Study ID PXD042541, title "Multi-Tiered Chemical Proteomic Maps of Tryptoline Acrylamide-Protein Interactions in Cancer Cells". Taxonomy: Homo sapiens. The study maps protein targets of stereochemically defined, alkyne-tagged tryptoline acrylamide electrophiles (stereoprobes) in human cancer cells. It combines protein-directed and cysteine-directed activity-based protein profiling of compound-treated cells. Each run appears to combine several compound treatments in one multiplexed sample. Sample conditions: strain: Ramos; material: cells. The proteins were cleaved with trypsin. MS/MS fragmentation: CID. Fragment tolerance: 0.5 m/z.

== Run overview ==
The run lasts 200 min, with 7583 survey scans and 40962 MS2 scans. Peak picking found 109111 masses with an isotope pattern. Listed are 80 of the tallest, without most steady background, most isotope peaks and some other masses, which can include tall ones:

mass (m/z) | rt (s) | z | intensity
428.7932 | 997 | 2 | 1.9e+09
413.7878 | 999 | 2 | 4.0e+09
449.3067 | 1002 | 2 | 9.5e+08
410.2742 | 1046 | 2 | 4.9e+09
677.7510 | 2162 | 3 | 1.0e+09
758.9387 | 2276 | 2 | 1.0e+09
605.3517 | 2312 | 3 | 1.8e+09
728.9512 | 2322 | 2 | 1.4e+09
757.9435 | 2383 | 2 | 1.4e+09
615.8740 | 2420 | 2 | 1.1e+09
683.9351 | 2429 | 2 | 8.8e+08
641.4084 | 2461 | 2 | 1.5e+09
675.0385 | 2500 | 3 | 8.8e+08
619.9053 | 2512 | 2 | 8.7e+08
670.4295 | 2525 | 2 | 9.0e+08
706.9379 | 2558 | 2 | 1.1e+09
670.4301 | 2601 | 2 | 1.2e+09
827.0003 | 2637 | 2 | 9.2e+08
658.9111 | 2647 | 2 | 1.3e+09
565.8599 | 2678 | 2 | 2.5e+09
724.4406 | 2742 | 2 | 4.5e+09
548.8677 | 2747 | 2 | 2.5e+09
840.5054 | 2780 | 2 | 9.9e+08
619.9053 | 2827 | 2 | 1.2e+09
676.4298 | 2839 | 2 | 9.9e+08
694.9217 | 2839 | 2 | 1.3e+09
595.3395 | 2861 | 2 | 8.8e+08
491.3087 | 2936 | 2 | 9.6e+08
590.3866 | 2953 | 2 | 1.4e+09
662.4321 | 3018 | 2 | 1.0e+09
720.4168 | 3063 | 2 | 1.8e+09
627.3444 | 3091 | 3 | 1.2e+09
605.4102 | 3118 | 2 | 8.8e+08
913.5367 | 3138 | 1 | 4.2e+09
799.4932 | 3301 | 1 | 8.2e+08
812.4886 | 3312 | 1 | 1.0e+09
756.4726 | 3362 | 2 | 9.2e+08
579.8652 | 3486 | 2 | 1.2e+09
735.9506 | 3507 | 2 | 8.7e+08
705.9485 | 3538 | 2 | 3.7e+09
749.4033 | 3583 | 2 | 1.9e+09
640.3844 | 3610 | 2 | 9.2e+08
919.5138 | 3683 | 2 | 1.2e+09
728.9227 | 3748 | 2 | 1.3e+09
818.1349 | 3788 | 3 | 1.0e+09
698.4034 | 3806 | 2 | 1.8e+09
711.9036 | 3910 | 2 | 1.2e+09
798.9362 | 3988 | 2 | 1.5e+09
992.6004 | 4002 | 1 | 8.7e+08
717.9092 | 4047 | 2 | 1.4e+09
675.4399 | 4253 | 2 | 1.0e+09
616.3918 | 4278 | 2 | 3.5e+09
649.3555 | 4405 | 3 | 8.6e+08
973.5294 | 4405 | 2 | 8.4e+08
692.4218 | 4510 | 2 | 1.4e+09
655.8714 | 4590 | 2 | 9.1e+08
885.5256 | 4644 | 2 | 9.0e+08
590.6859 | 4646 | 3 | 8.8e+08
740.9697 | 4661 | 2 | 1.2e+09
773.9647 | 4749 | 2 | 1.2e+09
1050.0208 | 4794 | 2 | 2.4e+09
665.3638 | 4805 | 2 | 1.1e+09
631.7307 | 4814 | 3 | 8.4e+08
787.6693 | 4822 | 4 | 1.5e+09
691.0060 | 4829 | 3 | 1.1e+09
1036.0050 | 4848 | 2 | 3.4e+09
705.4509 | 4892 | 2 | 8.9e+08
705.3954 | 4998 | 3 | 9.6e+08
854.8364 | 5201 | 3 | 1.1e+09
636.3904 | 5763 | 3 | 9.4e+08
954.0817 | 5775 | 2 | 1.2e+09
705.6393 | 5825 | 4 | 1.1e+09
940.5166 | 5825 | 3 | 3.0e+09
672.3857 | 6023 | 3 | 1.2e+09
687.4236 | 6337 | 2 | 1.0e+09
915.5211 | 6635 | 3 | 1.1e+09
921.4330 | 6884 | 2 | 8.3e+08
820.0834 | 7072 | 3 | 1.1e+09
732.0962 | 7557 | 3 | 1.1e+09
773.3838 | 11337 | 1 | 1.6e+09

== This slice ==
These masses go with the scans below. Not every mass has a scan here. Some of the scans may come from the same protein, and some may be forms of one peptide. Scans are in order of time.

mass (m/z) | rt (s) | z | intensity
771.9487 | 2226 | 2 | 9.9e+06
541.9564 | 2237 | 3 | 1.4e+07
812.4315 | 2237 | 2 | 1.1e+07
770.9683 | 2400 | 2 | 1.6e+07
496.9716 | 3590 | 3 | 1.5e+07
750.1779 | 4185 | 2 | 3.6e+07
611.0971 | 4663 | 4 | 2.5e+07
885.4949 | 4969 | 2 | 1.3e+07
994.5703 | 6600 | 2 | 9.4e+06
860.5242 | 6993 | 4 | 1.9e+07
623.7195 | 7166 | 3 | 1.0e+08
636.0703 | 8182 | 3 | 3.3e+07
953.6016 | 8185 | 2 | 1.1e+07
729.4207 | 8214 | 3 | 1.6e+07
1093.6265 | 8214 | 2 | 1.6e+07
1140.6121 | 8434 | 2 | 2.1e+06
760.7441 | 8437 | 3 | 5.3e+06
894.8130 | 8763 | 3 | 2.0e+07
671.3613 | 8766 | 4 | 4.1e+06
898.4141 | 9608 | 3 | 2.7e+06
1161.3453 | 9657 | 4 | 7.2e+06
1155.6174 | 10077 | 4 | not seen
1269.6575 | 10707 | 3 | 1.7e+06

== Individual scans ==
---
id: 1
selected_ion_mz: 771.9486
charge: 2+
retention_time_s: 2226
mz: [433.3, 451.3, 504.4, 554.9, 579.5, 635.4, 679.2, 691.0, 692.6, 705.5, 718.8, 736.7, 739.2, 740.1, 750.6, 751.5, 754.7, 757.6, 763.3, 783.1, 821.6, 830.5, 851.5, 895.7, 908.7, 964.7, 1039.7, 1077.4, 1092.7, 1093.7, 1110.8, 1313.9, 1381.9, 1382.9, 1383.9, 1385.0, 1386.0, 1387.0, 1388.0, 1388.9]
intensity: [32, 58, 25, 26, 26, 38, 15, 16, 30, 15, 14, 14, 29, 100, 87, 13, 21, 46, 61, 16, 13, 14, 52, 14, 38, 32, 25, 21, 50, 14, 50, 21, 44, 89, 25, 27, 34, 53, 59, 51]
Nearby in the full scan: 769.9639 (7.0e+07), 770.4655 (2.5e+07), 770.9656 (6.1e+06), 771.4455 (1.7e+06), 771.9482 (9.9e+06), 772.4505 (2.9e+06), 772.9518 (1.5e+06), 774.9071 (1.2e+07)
Sequence: [TMTpro]-QAMSELQK[TMTpro]
P(correct): 99%
From: Protein CBFA2T3 (CBFA2T3, O75081)
Explained peaks: p-18^2 at 763.3; y1 at 451.3; b5 at 851.5; y7 at 1110.8; b7 at 1092.7; y5 at 908.7; b3 at 635.4; b6 at 964.7; b1 at 433.3; y3 at 692.6; y2 at 579.5; y6 at 1039.7; b2 at 504.4; b4-17 at 705.5; y4 at 821.6

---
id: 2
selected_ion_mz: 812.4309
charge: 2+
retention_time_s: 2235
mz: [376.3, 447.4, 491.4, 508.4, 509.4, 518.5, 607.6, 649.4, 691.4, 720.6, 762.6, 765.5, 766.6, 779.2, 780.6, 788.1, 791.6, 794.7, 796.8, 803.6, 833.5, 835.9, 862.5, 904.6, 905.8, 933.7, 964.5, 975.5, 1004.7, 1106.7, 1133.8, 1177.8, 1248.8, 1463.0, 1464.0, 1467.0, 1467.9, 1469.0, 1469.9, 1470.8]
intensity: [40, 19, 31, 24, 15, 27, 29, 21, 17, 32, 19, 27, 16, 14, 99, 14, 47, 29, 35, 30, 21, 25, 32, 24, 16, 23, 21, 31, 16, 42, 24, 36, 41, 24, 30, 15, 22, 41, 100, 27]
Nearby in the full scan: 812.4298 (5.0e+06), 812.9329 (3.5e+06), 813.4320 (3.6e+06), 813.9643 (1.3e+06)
Sequence: [TMTpro]-AAAMAAAAAETSQR
P(correct): 99%
From: NEDD4 family-interacting protein 2 (NDFIP2, Q9NV92)
Explained peaks: b6 at 791.6; y11 at 1106.7; y13 at 1248.8; b1 at 376.3; y12 at 1177.8; b7 at 862.5; b5 at 720.6; y10 at 975.5; y4 at 491.4; p-18^2 at 803.6; b3 at 518.5; y9 at 904.6; b10 at 1133.8; b8 at 933.7; b4 at 649.4; y8 at 833.5; b2 at 447.4; y7 at 762.6; y6 at 691.4; b9 at 1004.7

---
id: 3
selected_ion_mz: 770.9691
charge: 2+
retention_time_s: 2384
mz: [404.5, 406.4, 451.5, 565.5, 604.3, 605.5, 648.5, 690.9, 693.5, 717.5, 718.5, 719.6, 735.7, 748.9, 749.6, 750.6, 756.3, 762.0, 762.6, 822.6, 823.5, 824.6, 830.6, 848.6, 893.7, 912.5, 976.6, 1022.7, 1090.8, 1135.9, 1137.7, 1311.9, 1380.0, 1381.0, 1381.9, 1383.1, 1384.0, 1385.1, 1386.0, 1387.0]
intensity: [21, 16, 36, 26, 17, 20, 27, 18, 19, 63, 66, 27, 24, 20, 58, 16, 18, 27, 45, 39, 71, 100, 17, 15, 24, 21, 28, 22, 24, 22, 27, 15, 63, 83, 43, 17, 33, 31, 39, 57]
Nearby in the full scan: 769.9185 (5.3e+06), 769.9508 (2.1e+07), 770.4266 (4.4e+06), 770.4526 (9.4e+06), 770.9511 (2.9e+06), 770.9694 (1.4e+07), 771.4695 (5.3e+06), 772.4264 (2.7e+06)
Sequence: [TMTpro]-TIESLQNK[TMTpro]
P(correct): 99%
From: Serine/threonine-protein kinase SIK2 (SIK2, Q9H0K1)
Explained peaks: b4-18 at 717.5; y1 at 451.5; b6 at 976.6; p-18^2 at 762.0; b3 at 648.5; y2 at 565.5; y5 at 893.7; b7 at 1090.8; y7 at 1135.9; y6 at 1022.7; y3 at 693.5; b5-18 at 830.6; b1 at 406.4; b5 at 848.6

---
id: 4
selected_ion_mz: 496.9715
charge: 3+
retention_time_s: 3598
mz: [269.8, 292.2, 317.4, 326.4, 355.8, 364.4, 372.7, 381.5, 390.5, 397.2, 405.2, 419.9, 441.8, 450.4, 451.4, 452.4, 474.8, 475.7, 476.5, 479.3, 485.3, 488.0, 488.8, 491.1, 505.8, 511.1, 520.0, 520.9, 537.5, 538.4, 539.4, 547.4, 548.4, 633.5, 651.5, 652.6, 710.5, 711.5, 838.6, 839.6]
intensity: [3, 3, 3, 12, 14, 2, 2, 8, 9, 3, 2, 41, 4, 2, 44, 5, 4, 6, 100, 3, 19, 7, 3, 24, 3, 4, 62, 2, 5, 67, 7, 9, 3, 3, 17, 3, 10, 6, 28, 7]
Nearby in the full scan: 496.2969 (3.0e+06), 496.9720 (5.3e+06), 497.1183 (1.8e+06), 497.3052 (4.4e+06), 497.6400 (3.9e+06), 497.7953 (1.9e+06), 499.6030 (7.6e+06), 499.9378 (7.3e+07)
Sequence: [TMTpro]-ELYQLSK[TMTpro]
P(correct): 99%
From: DNA ligase 3 (LIG3, P49916)
Explained peaks: b5^2 at 476.5; y2 at 538.4; b6^2 at 520.0; y1 at 451.4; b4^2 at 419.9; b4 at 838.6; p-18^3 at 491.1; y3 at 651.5; b3^2 at 355.8; y3^2 at 326.4; b3 at 710.5; b2 at 547.4; y4^2 at 390.5; y4-18^2 at 381.5; b4 13C at 839.6; y2 13C at 539.4; b3 13C at 711.5; y1 13C at 452.4; y3-18 at 633.5; y3 13C at 652.6; y2^2 at 269.8; b2 13C at 548.4

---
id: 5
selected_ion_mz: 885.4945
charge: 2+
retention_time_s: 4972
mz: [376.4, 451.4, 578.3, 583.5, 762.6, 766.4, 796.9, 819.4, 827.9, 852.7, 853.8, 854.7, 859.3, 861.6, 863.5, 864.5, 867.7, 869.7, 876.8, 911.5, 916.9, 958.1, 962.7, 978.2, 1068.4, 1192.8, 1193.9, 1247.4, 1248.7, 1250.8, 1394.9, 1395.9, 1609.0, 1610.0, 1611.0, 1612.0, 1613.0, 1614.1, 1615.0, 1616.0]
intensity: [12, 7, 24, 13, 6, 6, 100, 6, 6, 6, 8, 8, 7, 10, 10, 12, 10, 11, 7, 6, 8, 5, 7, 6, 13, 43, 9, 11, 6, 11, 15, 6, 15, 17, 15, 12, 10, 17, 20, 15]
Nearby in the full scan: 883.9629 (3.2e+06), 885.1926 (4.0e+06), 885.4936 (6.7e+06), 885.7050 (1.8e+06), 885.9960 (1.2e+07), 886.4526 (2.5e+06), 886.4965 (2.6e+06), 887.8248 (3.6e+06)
Sequence: [TMTpro]-ASDTSLTQGIVAFR
P(correct): 60%
From: Serine/threonine-protein kinase SIK2 (SIK2, Q9H0K1), if the peptide is right
Explained peaks: y11 at 1192.8; b3 at 578.3; y13 at 1394.9; b1 at 376.4; a10 at 1250.8; b6-18 at 861.6; y11 13C at 1193.9; p-18^2 at 876.8; b7-18 at 962.7; y13 13C at 1395.9; b5 at 766.4

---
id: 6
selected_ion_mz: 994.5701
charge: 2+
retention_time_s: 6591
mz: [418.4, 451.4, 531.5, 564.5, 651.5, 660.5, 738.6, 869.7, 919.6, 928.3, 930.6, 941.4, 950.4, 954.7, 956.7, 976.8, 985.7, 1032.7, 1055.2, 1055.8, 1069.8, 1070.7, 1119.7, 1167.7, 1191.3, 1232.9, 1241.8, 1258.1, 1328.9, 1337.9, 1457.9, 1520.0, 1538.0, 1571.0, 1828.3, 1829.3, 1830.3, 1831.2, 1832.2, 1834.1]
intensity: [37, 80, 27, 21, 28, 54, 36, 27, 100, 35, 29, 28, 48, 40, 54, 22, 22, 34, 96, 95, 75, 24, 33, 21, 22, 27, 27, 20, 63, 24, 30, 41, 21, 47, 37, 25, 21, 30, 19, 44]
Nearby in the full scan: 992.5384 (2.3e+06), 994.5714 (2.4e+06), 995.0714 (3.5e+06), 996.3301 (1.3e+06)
Sequence: [TMTpro]-LLESGDLSMSSIK[TMTpro]
P(correct): 99%
From: AP-3 complex subunit delta-1 (AP3D1, O14617)
Explained peaks: b6 at 919.6; y1 at 451.4; y7 at 1069.8; y10 at 1328.9; b3 at 660.5; y6 at 956.7; y12 at 1571.0; b12-18 at 1520.0; b1 at 418.4; y4 at 738.6; b7 at 1032.7; b8 at 1119.7; y11 at 1457.9; y3 at 651.5; b9-18 at 1232.9; b2 at 531.5; y5 at 869.7; y9 at 1241.8; b10 at 1337.9; y7 13C at 1070.7; p-18^2 at 985.7; y2 at 564.5; y8-17 at 1167.7; b12 at 1538.0

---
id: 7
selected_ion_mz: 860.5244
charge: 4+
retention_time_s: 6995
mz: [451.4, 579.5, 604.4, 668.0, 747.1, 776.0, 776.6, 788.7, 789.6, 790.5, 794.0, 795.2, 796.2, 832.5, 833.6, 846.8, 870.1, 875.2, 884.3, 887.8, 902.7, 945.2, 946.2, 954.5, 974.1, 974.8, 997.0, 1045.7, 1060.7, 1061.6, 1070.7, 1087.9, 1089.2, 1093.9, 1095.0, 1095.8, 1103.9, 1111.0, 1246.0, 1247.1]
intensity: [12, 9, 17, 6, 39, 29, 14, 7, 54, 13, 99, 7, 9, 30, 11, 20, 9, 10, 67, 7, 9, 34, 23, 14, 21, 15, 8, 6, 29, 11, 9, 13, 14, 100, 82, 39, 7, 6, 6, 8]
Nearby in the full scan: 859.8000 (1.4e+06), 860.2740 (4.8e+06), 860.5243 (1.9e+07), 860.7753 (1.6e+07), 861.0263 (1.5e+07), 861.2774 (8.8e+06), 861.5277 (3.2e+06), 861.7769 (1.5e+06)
Sequence: [TMTpro]-ALDIDLDK[TMTpro]PLADSEK[TMTpro]LPIQK[TMTpro]
P(correct): 99%
From: AP-3 complex subunit delta-1 (AP3D1, O14617)
Explained peaks: y13^3 at 794.0; b16^3 at 884.3; y4 at 789.6; b8^2 at 747.1; b12^2 at 945.2; b5 at 832.5; y8^2 at 776.0; b7 at 1060.7; y12^2 at 974.1; b15^3 at 846.8; b3 at 604.4; b18^3 at 954.5; y4 13C at 790.5; y1 at 451.4; b7 13C at 1061.6; b5 13C at 833.6; y2 at 579.5; y15^3 at 870.1; y5 at 902.7; b19^3 at 997.0; b11^2 at 887.8; y6^2 at 668.0

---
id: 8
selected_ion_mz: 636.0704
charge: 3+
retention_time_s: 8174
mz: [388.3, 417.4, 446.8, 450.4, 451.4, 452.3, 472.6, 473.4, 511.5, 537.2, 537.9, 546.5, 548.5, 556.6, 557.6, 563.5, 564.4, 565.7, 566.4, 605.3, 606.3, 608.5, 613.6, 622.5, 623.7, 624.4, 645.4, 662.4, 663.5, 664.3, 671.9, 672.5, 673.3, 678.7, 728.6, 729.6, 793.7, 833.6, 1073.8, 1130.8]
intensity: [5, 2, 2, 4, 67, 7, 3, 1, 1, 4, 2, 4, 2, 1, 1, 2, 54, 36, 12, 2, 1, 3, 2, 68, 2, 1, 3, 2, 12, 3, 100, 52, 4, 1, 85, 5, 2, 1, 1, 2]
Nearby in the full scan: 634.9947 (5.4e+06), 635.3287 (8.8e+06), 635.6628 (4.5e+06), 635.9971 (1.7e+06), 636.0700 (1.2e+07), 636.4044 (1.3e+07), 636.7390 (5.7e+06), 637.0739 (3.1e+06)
Sequence: [TMTpro]-VIQEGLEGLVLK[TMTpro]
P(correct): 99%
From: DNA ligase 3 (LIG3, P49916)
Explained peaks: b10^2 at 671.9; b11^2 at 728.6; b9^2 at 622.5; y1 at 451.4; y2 at 564.4; b8^2 at 565.7; y3 at 663.5; y1 13C at 452.3; b7^2 at 537.2; y2-18 at 546.5; b3 at 645.4; y3 13C at 664.3; b9-18^2 at 613.6

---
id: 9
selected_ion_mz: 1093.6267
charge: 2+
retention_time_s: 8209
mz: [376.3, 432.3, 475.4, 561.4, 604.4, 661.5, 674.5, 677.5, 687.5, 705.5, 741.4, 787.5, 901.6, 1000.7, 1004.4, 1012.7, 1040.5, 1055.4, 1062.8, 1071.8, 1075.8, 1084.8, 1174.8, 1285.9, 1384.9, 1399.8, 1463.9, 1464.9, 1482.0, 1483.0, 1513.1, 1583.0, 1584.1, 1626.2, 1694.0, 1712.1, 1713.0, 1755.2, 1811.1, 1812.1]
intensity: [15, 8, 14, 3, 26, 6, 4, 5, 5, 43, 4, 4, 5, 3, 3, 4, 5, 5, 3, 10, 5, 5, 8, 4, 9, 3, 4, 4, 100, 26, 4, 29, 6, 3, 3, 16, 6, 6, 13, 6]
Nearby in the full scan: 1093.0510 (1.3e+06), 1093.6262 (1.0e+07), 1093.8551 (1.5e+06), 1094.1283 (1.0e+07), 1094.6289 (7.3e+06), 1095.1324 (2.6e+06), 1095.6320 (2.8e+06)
Sequence: [TMTpro]-AVETPPLSSVNLLEGLSR
P(correct): 99%
From: GTPase-activating protein and VPS9 domain-containing protein 1 (GAPVD1, Q14C86)
Explained peaks: y14 at 1482.0; b4 at 705.5; y15 at 1583.0; b3 at 604.4; y14 13C at 1483.0; y16 at 1712.1; b1 at 376.3; b2 at 475.4; y17 at 1811.1; a8 at 1071.8; y13 at 1384.9; y4 at 432.3; y11 at 1174.8; y15 13C at 1584.1; b15 at 1812.1; b14 at 1755.2; y16 13C at 1713.0; a4 at 677.5; y8 at 901.6; b4-18 at 687.5; p-18^2 at 1084.8; b7 at 1012.7; b10 at 1285.9; y14^2 at 741.4; y6 at 674.5; y7 at 787.5; b12 at 1513.1; y14-17 at 1464.9; y14-18 at 1463.9; y5 at 561.4; b13 at 1626.2; y9 at 1000.7; b11 at 1399.8; y16-18 at 1694.0

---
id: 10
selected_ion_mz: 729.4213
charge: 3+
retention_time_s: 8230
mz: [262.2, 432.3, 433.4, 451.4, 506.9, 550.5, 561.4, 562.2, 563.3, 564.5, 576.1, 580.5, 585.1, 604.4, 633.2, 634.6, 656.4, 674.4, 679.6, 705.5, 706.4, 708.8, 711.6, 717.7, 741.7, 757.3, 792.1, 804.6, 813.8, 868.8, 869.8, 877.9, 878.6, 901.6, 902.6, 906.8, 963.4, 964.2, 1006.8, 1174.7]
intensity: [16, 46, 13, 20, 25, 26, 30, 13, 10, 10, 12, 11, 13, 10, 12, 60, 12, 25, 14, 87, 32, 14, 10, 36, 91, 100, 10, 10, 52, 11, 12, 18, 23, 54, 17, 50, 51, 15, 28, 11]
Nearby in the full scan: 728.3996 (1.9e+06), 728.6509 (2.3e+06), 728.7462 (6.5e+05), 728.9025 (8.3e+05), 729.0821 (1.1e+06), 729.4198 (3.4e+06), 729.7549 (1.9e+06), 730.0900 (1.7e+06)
The same neutral mass as scan 9, at another charge and at about the same time. The peaks in common include that scan's b3, b4, y4, y5, y6, y8, y11 and y14^2.
Sequence: [TMTpro]-AVETPPLSSVNLLEGLSR
P(correct): 90%
From: GTPase-activating protein and VPS9 domain-containing protein 1 (GAPVD1, Q14C86)
Explained peaks: b12^2 at 757.3; y14^2 at 741.7; b4 at 705.5; b10-18^2 at 634.6; y8 at 901.6; b13^2 at 813.8; b16^2 at 963.4; b15^2 at 906.8; y4 at 432.3; b4 13C at 706.4; y5 at 561.4; b17^2 at 1006.8; b8^2 at 550.5; b7^2 at 506.9; y6 at 674.4; y8^2 at 451.4; b14^2 at 877.9; y8 13C at 902.6; y2 at 262.2; y4 13C at 433.4; b9-18^2 at 585.1; y5 13C at 562.2; y6-18 at 656.4; y11 at 1174.7; y15^2 at 792.1; b13-18^2 at 804.6; b3 at 604.4

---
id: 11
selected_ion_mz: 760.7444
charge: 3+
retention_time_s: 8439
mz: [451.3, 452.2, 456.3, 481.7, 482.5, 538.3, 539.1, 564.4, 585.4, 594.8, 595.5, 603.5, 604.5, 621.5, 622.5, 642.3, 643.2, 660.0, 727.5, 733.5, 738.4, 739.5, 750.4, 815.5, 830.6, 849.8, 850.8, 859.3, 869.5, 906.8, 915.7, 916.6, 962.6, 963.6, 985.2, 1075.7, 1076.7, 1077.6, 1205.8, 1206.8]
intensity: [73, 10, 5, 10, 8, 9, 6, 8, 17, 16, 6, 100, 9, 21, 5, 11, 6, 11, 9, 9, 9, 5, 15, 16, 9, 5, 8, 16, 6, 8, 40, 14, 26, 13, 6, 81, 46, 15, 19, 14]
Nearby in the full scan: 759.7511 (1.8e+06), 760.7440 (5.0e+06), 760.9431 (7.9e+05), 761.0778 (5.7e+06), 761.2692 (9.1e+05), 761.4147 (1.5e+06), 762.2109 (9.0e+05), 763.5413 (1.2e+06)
Sequence: [TMTpro]-SFEFFLPDNEEGLK[TMTpro]
P(correct): 99%
From: 6-phosphofructo-2-kinase/fructose-2,6-bisphosphatase 4 (PFKFB4, Q16877)
Explained peaks: y8^2 at 603.5; b6 at 1075.7; y1 at 451.3; b6 13C at 1076.7; b13^2 at 915.7; b5 at 962.6; y3 at 621.5; y8 at 1205.8; b4 at 815.5; b12^2 at 859.3; y4 at 750.4; y8 13C at 1206.8; b5 13C at 963.6; y9^2 at 660.0; y1 13C at 452.2; y10^2 or y4-17 at 733.5; b6^2 at 538.3; b11^2 at 830.6; y2 at 564.4; y3 13C at 622.5

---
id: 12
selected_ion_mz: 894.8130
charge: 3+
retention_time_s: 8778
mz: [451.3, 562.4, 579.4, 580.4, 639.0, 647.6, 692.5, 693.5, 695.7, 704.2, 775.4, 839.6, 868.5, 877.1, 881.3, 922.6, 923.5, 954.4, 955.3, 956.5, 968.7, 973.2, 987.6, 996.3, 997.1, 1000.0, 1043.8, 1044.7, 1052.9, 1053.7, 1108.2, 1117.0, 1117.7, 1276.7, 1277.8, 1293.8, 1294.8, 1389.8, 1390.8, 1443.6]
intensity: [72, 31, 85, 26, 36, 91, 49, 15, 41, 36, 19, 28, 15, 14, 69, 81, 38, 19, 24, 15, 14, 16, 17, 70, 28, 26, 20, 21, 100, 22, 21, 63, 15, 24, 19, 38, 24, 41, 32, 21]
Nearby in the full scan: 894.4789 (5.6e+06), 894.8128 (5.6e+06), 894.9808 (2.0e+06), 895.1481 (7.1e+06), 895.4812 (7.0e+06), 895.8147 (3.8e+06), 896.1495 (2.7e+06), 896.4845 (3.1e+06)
Sequence: INDRFEFPEQLPLDEFLQK[TMTpro]
P(correct): 99%
From: Ubiquitin carboxyl-terminal hydrolase 7 (USP7, Q93009)
Explained peaks: b17^2 at 1052.9; y8^2 at 647.6; y2 at 579.4; b15^2 or b7 at 922.6; y1 at 451.3; b16^2 at 996.3; y12^2 at 881.3; b18^2 at 1117.0; y3 at 692.5; b11^2 at 695.7; b11 at 1389.8; y8 at 1293.8; y9^2 at 704.2; b10^2 at 639.0; b11 13C at 1390.8; y2-17 at 562.4; y4 at 839.6; y2 13C at 580.4; y8 13C at 1294.8; b17-18^2 at 1043.8; y13^2 at 954.4; b6 at 775.4; y3 13C at 693.5; y5 at 968.7

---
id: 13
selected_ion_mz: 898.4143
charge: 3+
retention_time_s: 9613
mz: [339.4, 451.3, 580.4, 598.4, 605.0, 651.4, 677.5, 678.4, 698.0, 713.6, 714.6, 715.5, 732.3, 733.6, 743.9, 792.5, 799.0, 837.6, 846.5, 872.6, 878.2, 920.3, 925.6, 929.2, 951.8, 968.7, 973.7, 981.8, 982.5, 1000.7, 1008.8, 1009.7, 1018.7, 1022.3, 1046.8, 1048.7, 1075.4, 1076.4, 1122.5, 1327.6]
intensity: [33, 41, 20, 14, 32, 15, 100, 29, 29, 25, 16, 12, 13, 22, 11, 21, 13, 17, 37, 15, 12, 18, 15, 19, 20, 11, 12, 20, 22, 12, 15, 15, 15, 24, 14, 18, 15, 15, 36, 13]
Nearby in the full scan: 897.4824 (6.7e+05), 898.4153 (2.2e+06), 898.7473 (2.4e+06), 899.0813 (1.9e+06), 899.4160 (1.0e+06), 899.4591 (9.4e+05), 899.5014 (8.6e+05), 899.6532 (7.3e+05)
Sequence: ENDWGFSNFMAWSEVTDPEK[TMTpro]
P(correct): 99%
From: Ubiquitin carboxyl-terminal hydrolase 7 (USP7, Q93009)
Explained peaks: y3 at 677.5; y1 at 451.3; y3^2 at 339.4; y8^2 at 605.0; y9^2 at 698.0; y3 13C at 678.4; y10^2 at 733.6; y4 at 792.5; y2 at 580.4; b16^2 at 951.8; b18-18^2 at 1048.7; y12^2 at 872.6; y16^2 at 1075.4; b17^2 at 1008.8; y15^2 at 1046.8; b6-17 at 732.3; y11^2 at 799.0

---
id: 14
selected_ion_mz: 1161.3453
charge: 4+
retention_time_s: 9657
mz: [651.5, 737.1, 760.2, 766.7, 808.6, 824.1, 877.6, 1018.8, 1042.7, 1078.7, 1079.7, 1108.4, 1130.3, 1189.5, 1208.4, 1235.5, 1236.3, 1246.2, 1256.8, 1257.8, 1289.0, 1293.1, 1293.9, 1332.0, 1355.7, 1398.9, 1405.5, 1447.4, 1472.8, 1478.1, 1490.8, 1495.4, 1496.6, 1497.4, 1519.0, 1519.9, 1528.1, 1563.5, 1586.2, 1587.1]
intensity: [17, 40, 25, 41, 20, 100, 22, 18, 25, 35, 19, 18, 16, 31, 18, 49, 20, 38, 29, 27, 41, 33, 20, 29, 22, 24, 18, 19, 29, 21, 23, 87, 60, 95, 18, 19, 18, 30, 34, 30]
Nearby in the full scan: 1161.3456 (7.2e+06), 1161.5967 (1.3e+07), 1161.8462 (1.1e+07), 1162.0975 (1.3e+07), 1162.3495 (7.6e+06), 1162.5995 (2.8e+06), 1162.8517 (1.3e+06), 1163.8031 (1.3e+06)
Sequence: [TMTpro]-NIFESFVDYVAVEQLDGDNK[TMTpro]YDAGEHGLQEAEK[TMTpro]
P(correct): 90%
From: Ubiquitin carboxyl-terminal hydrolase 7 (USP7, Q93009)
Explained peaks: y17^3 at 824.1; y17^2 at 1235.5; y11^2 at 737.1; y7 at 1078.7; b22^2 at 1586.2; y18^2 at 1293.1; b8 at 1256.8; y11 at 1472.8; b8 13C at 1257.8; b10^2 at 760.2; b6 at 1042.7; a10 at 1490.8; b5-18 at 877.6; y21^2 at 1478.1; b4 at 808.6; y7 13C at 1079.7; y22^3 at 1018.8; b10 at 1519.0; y3 at 651.5

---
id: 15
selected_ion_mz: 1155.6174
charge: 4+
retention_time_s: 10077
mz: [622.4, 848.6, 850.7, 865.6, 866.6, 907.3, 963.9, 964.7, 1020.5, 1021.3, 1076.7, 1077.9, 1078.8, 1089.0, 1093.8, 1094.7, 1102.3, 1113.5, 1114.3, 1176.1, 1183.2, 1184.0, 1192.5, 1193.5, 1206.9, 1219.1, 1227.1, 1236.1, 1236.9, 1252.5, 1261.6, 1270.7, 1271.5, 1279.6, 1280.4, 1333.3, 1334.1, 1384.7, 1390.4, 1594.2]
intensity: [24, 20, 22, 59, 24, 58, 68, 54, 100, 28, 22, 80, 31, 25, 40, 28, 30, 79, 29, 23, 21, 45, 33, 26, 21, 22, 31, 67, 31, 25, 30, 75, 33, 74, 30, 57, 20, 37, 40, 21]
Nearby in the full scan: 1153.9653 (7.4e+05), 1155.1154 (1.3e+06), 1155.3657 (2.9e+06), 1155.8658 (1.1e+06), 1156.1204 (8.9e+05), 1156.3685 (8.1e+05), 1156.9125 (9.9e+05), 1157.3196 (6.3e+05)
Sequence: [TMTpro]-QTPAQYLAQ[Deamidated]HEQLLLDASASSPIDSSELLLEVNENGK[TMTpro] as its M+1 isotope
P(correct): 25%
Alternative assignments: [TMTpro]-QTPAQYLAQHEQ[Deamidated]LLLDASASSPIDSSELLLEVNENGK[TMTpro] as its M+1 isotope (confidence 25%); [TMTpro]-QTPAQ[Deamidated]YLAQHEQLLLDASASSPIDSSELLLEVNENGK[TMTpro] as its M+1 isotope (confidence 20%); [TMTpro]-Q[Deamidated]TPAQYLAQHEQLLLDASASSPIDSSELLLEVNENGK[TMTpro] as its M+1 isotope (confidence 10%)
From: Protein CBFA2T3 (CBFA2T3, O75081), if the peptide is right
Explained peaks, assuming the first: b21^2 at 1279.6; b20^2 at 1236.1; y5 at 865.6; b19-18^2 at 1184.0; y7 at 1093.8; b23^2 at 1384.7; b19^2 at 1192.5; y7 13C at 1094.7; y3 at 622.4; y5 13C at 866.6; y7-17 at 1076.7; y8 at 1206.9; b27^2 at 1594.2; y5-17 at 848.6

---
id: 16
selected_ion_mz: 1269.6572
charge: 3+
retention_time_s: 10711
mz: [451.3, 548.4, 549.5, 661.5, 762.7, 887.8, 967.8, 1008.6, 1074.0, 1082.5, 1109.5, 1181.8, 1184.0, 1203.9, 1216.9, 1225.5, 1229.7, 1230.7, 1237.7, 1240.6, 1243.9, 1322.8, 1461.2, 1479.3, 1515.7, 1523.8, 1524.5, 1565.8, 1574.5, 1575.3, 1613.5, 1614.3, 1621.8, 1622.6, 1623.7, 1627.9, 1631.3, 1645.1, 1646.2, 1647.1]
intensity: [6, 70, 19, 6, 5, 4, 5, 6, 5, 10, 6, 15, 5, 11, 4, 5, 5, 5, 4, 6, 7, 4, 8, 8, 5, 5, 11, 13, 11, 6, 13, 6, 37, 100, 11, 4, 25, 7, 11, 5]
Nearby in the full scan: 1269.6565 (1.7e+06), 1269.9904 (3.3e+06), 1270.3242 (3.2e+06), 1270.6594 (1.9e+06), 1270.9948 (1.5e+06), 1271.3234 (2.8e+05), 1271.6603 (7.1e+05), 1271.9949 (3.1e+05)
Sequence: TMIELSDNENPWTIFLETVDPELAASGATLPK[TMTpro]
P(correct): 60%
From: Ubiquitin carboxyl-terminal hydrolase 7 (USP7, Q93009), if the peptide is right
Explained peaks: y2 at 548.4; y2 13C at 549.5; y18^2 at 1082.5; y3 at 661.5; y1 at 451.3; y4 at 762.7; y15^2 at 887.8

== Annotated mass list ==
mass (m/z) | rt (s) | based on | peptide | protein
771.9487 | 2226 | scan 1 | [TMTpro]-QAMSELQK[TMTpro] | CBFA2T3
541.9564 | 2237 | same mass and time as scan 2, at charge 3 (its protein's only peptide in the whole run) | [TMTpro]-AAAMAAAAAETSQR | NDFIP2 (rests on one peptide)
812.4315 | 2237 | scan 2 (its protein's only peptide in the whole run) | [TMTpro]-AAAMAAAAAETSQR | NDFIP2 (rests on one peptide)
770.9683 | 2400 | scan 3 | [TMTpro]-TIESLQNK[TMTpro] | SIK2
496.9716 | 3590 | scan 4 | [TMTpro]-ELYQLSK[TMTpro] | LIG3
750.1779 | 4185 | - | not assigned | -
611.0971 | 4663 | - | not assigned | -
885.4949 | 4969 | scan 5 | [TMTpro]-ASDTSLTQGIVAFR (uncertain) | SIK2, if the peptide is right
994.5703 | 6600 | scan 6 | [TMTpro]-LLESGDLSMSSIK[TMTpro] | AP3D1
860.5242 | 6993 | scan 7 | [TMTpro]-ALDIDLDK[TMTpro]PLADSEK[TMTpro]LPIQK[TMTpro] | AP3D1
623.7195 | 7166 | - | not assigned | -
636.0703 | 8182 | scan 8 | [TMTpro]-VIQEGLEGLVLK[TMTpro] | LIG3
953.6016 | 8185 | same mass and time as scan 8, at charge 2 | [TMTpro]-VIQEGLEGLVLK[TMTpro] | LIG3
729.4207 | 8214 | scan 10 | [TMTpro]-AVETPPLSSVNLLEGLSR | GAPVD1
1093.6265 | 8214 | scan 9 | [TMTpro]-AVETPPLSSVNLLEGLSR | GAPVD1
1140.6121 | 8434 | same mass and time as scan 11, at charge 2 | [TMTpro]-SFEFFLPDNEEGLK[TMTpro] | PFKFB4
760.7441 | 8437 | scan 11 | [TMTpro]-SFEFFLPDNEEGLK[TMTpro] | PFKFB4
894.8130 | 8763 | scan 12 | INDRFEFPEQLPLDEFLQK[TMTpro] | USP7
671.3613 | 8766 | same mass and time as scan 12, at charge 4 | INDRFEFPEQLPLDEFLQK[TMTpro] | USP7
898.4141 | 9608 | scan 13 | ENDWGFSNFMAWSEVTDPEK[TMTpro] | USP7
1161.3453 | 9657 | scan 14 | [TMTpro]-NIFESFVDYVAVEQLDGDNK[TMTpro]YDAGEHGLQEAEK[TMTpro] | USP7
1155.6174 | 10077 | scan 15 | [TMTpro]-QTPAQYLAQ[Deamidated]HEQLLLDASASSPIDSSELLLEVNENGK[TMTpro] as its M+1 isotope (only a guess) | CBFA2T3, if the peptide is right
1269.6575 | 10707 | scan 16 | TMIELSDNENPWTIFLETVDPELAASGATLPK[TMTpro] (uncertain) | USP7, if the peptide is right

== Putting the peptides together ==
- Scans 4 and 8: 2 peptides of DNA ligase 3 (LIG3, P49916). These scans cover residues 649-660 and 827-833 of its 1009 residues.
- Scans 6 and 7: 2 peptides of AP-3 complex subunit delta-1 (AP3D1, O14617). These scans cover residues 801-820 and 1061-1073 of its 1153 residues.
- Scans 12, 13 and 14: 3 peptides of Ubiquitin carboxyl-terminal hydrolase 7 (USP7, Q93009). These scans cover residues 162-181, 359-391 and 421-439 of its 1102 residues. Scan 16 may belong here too.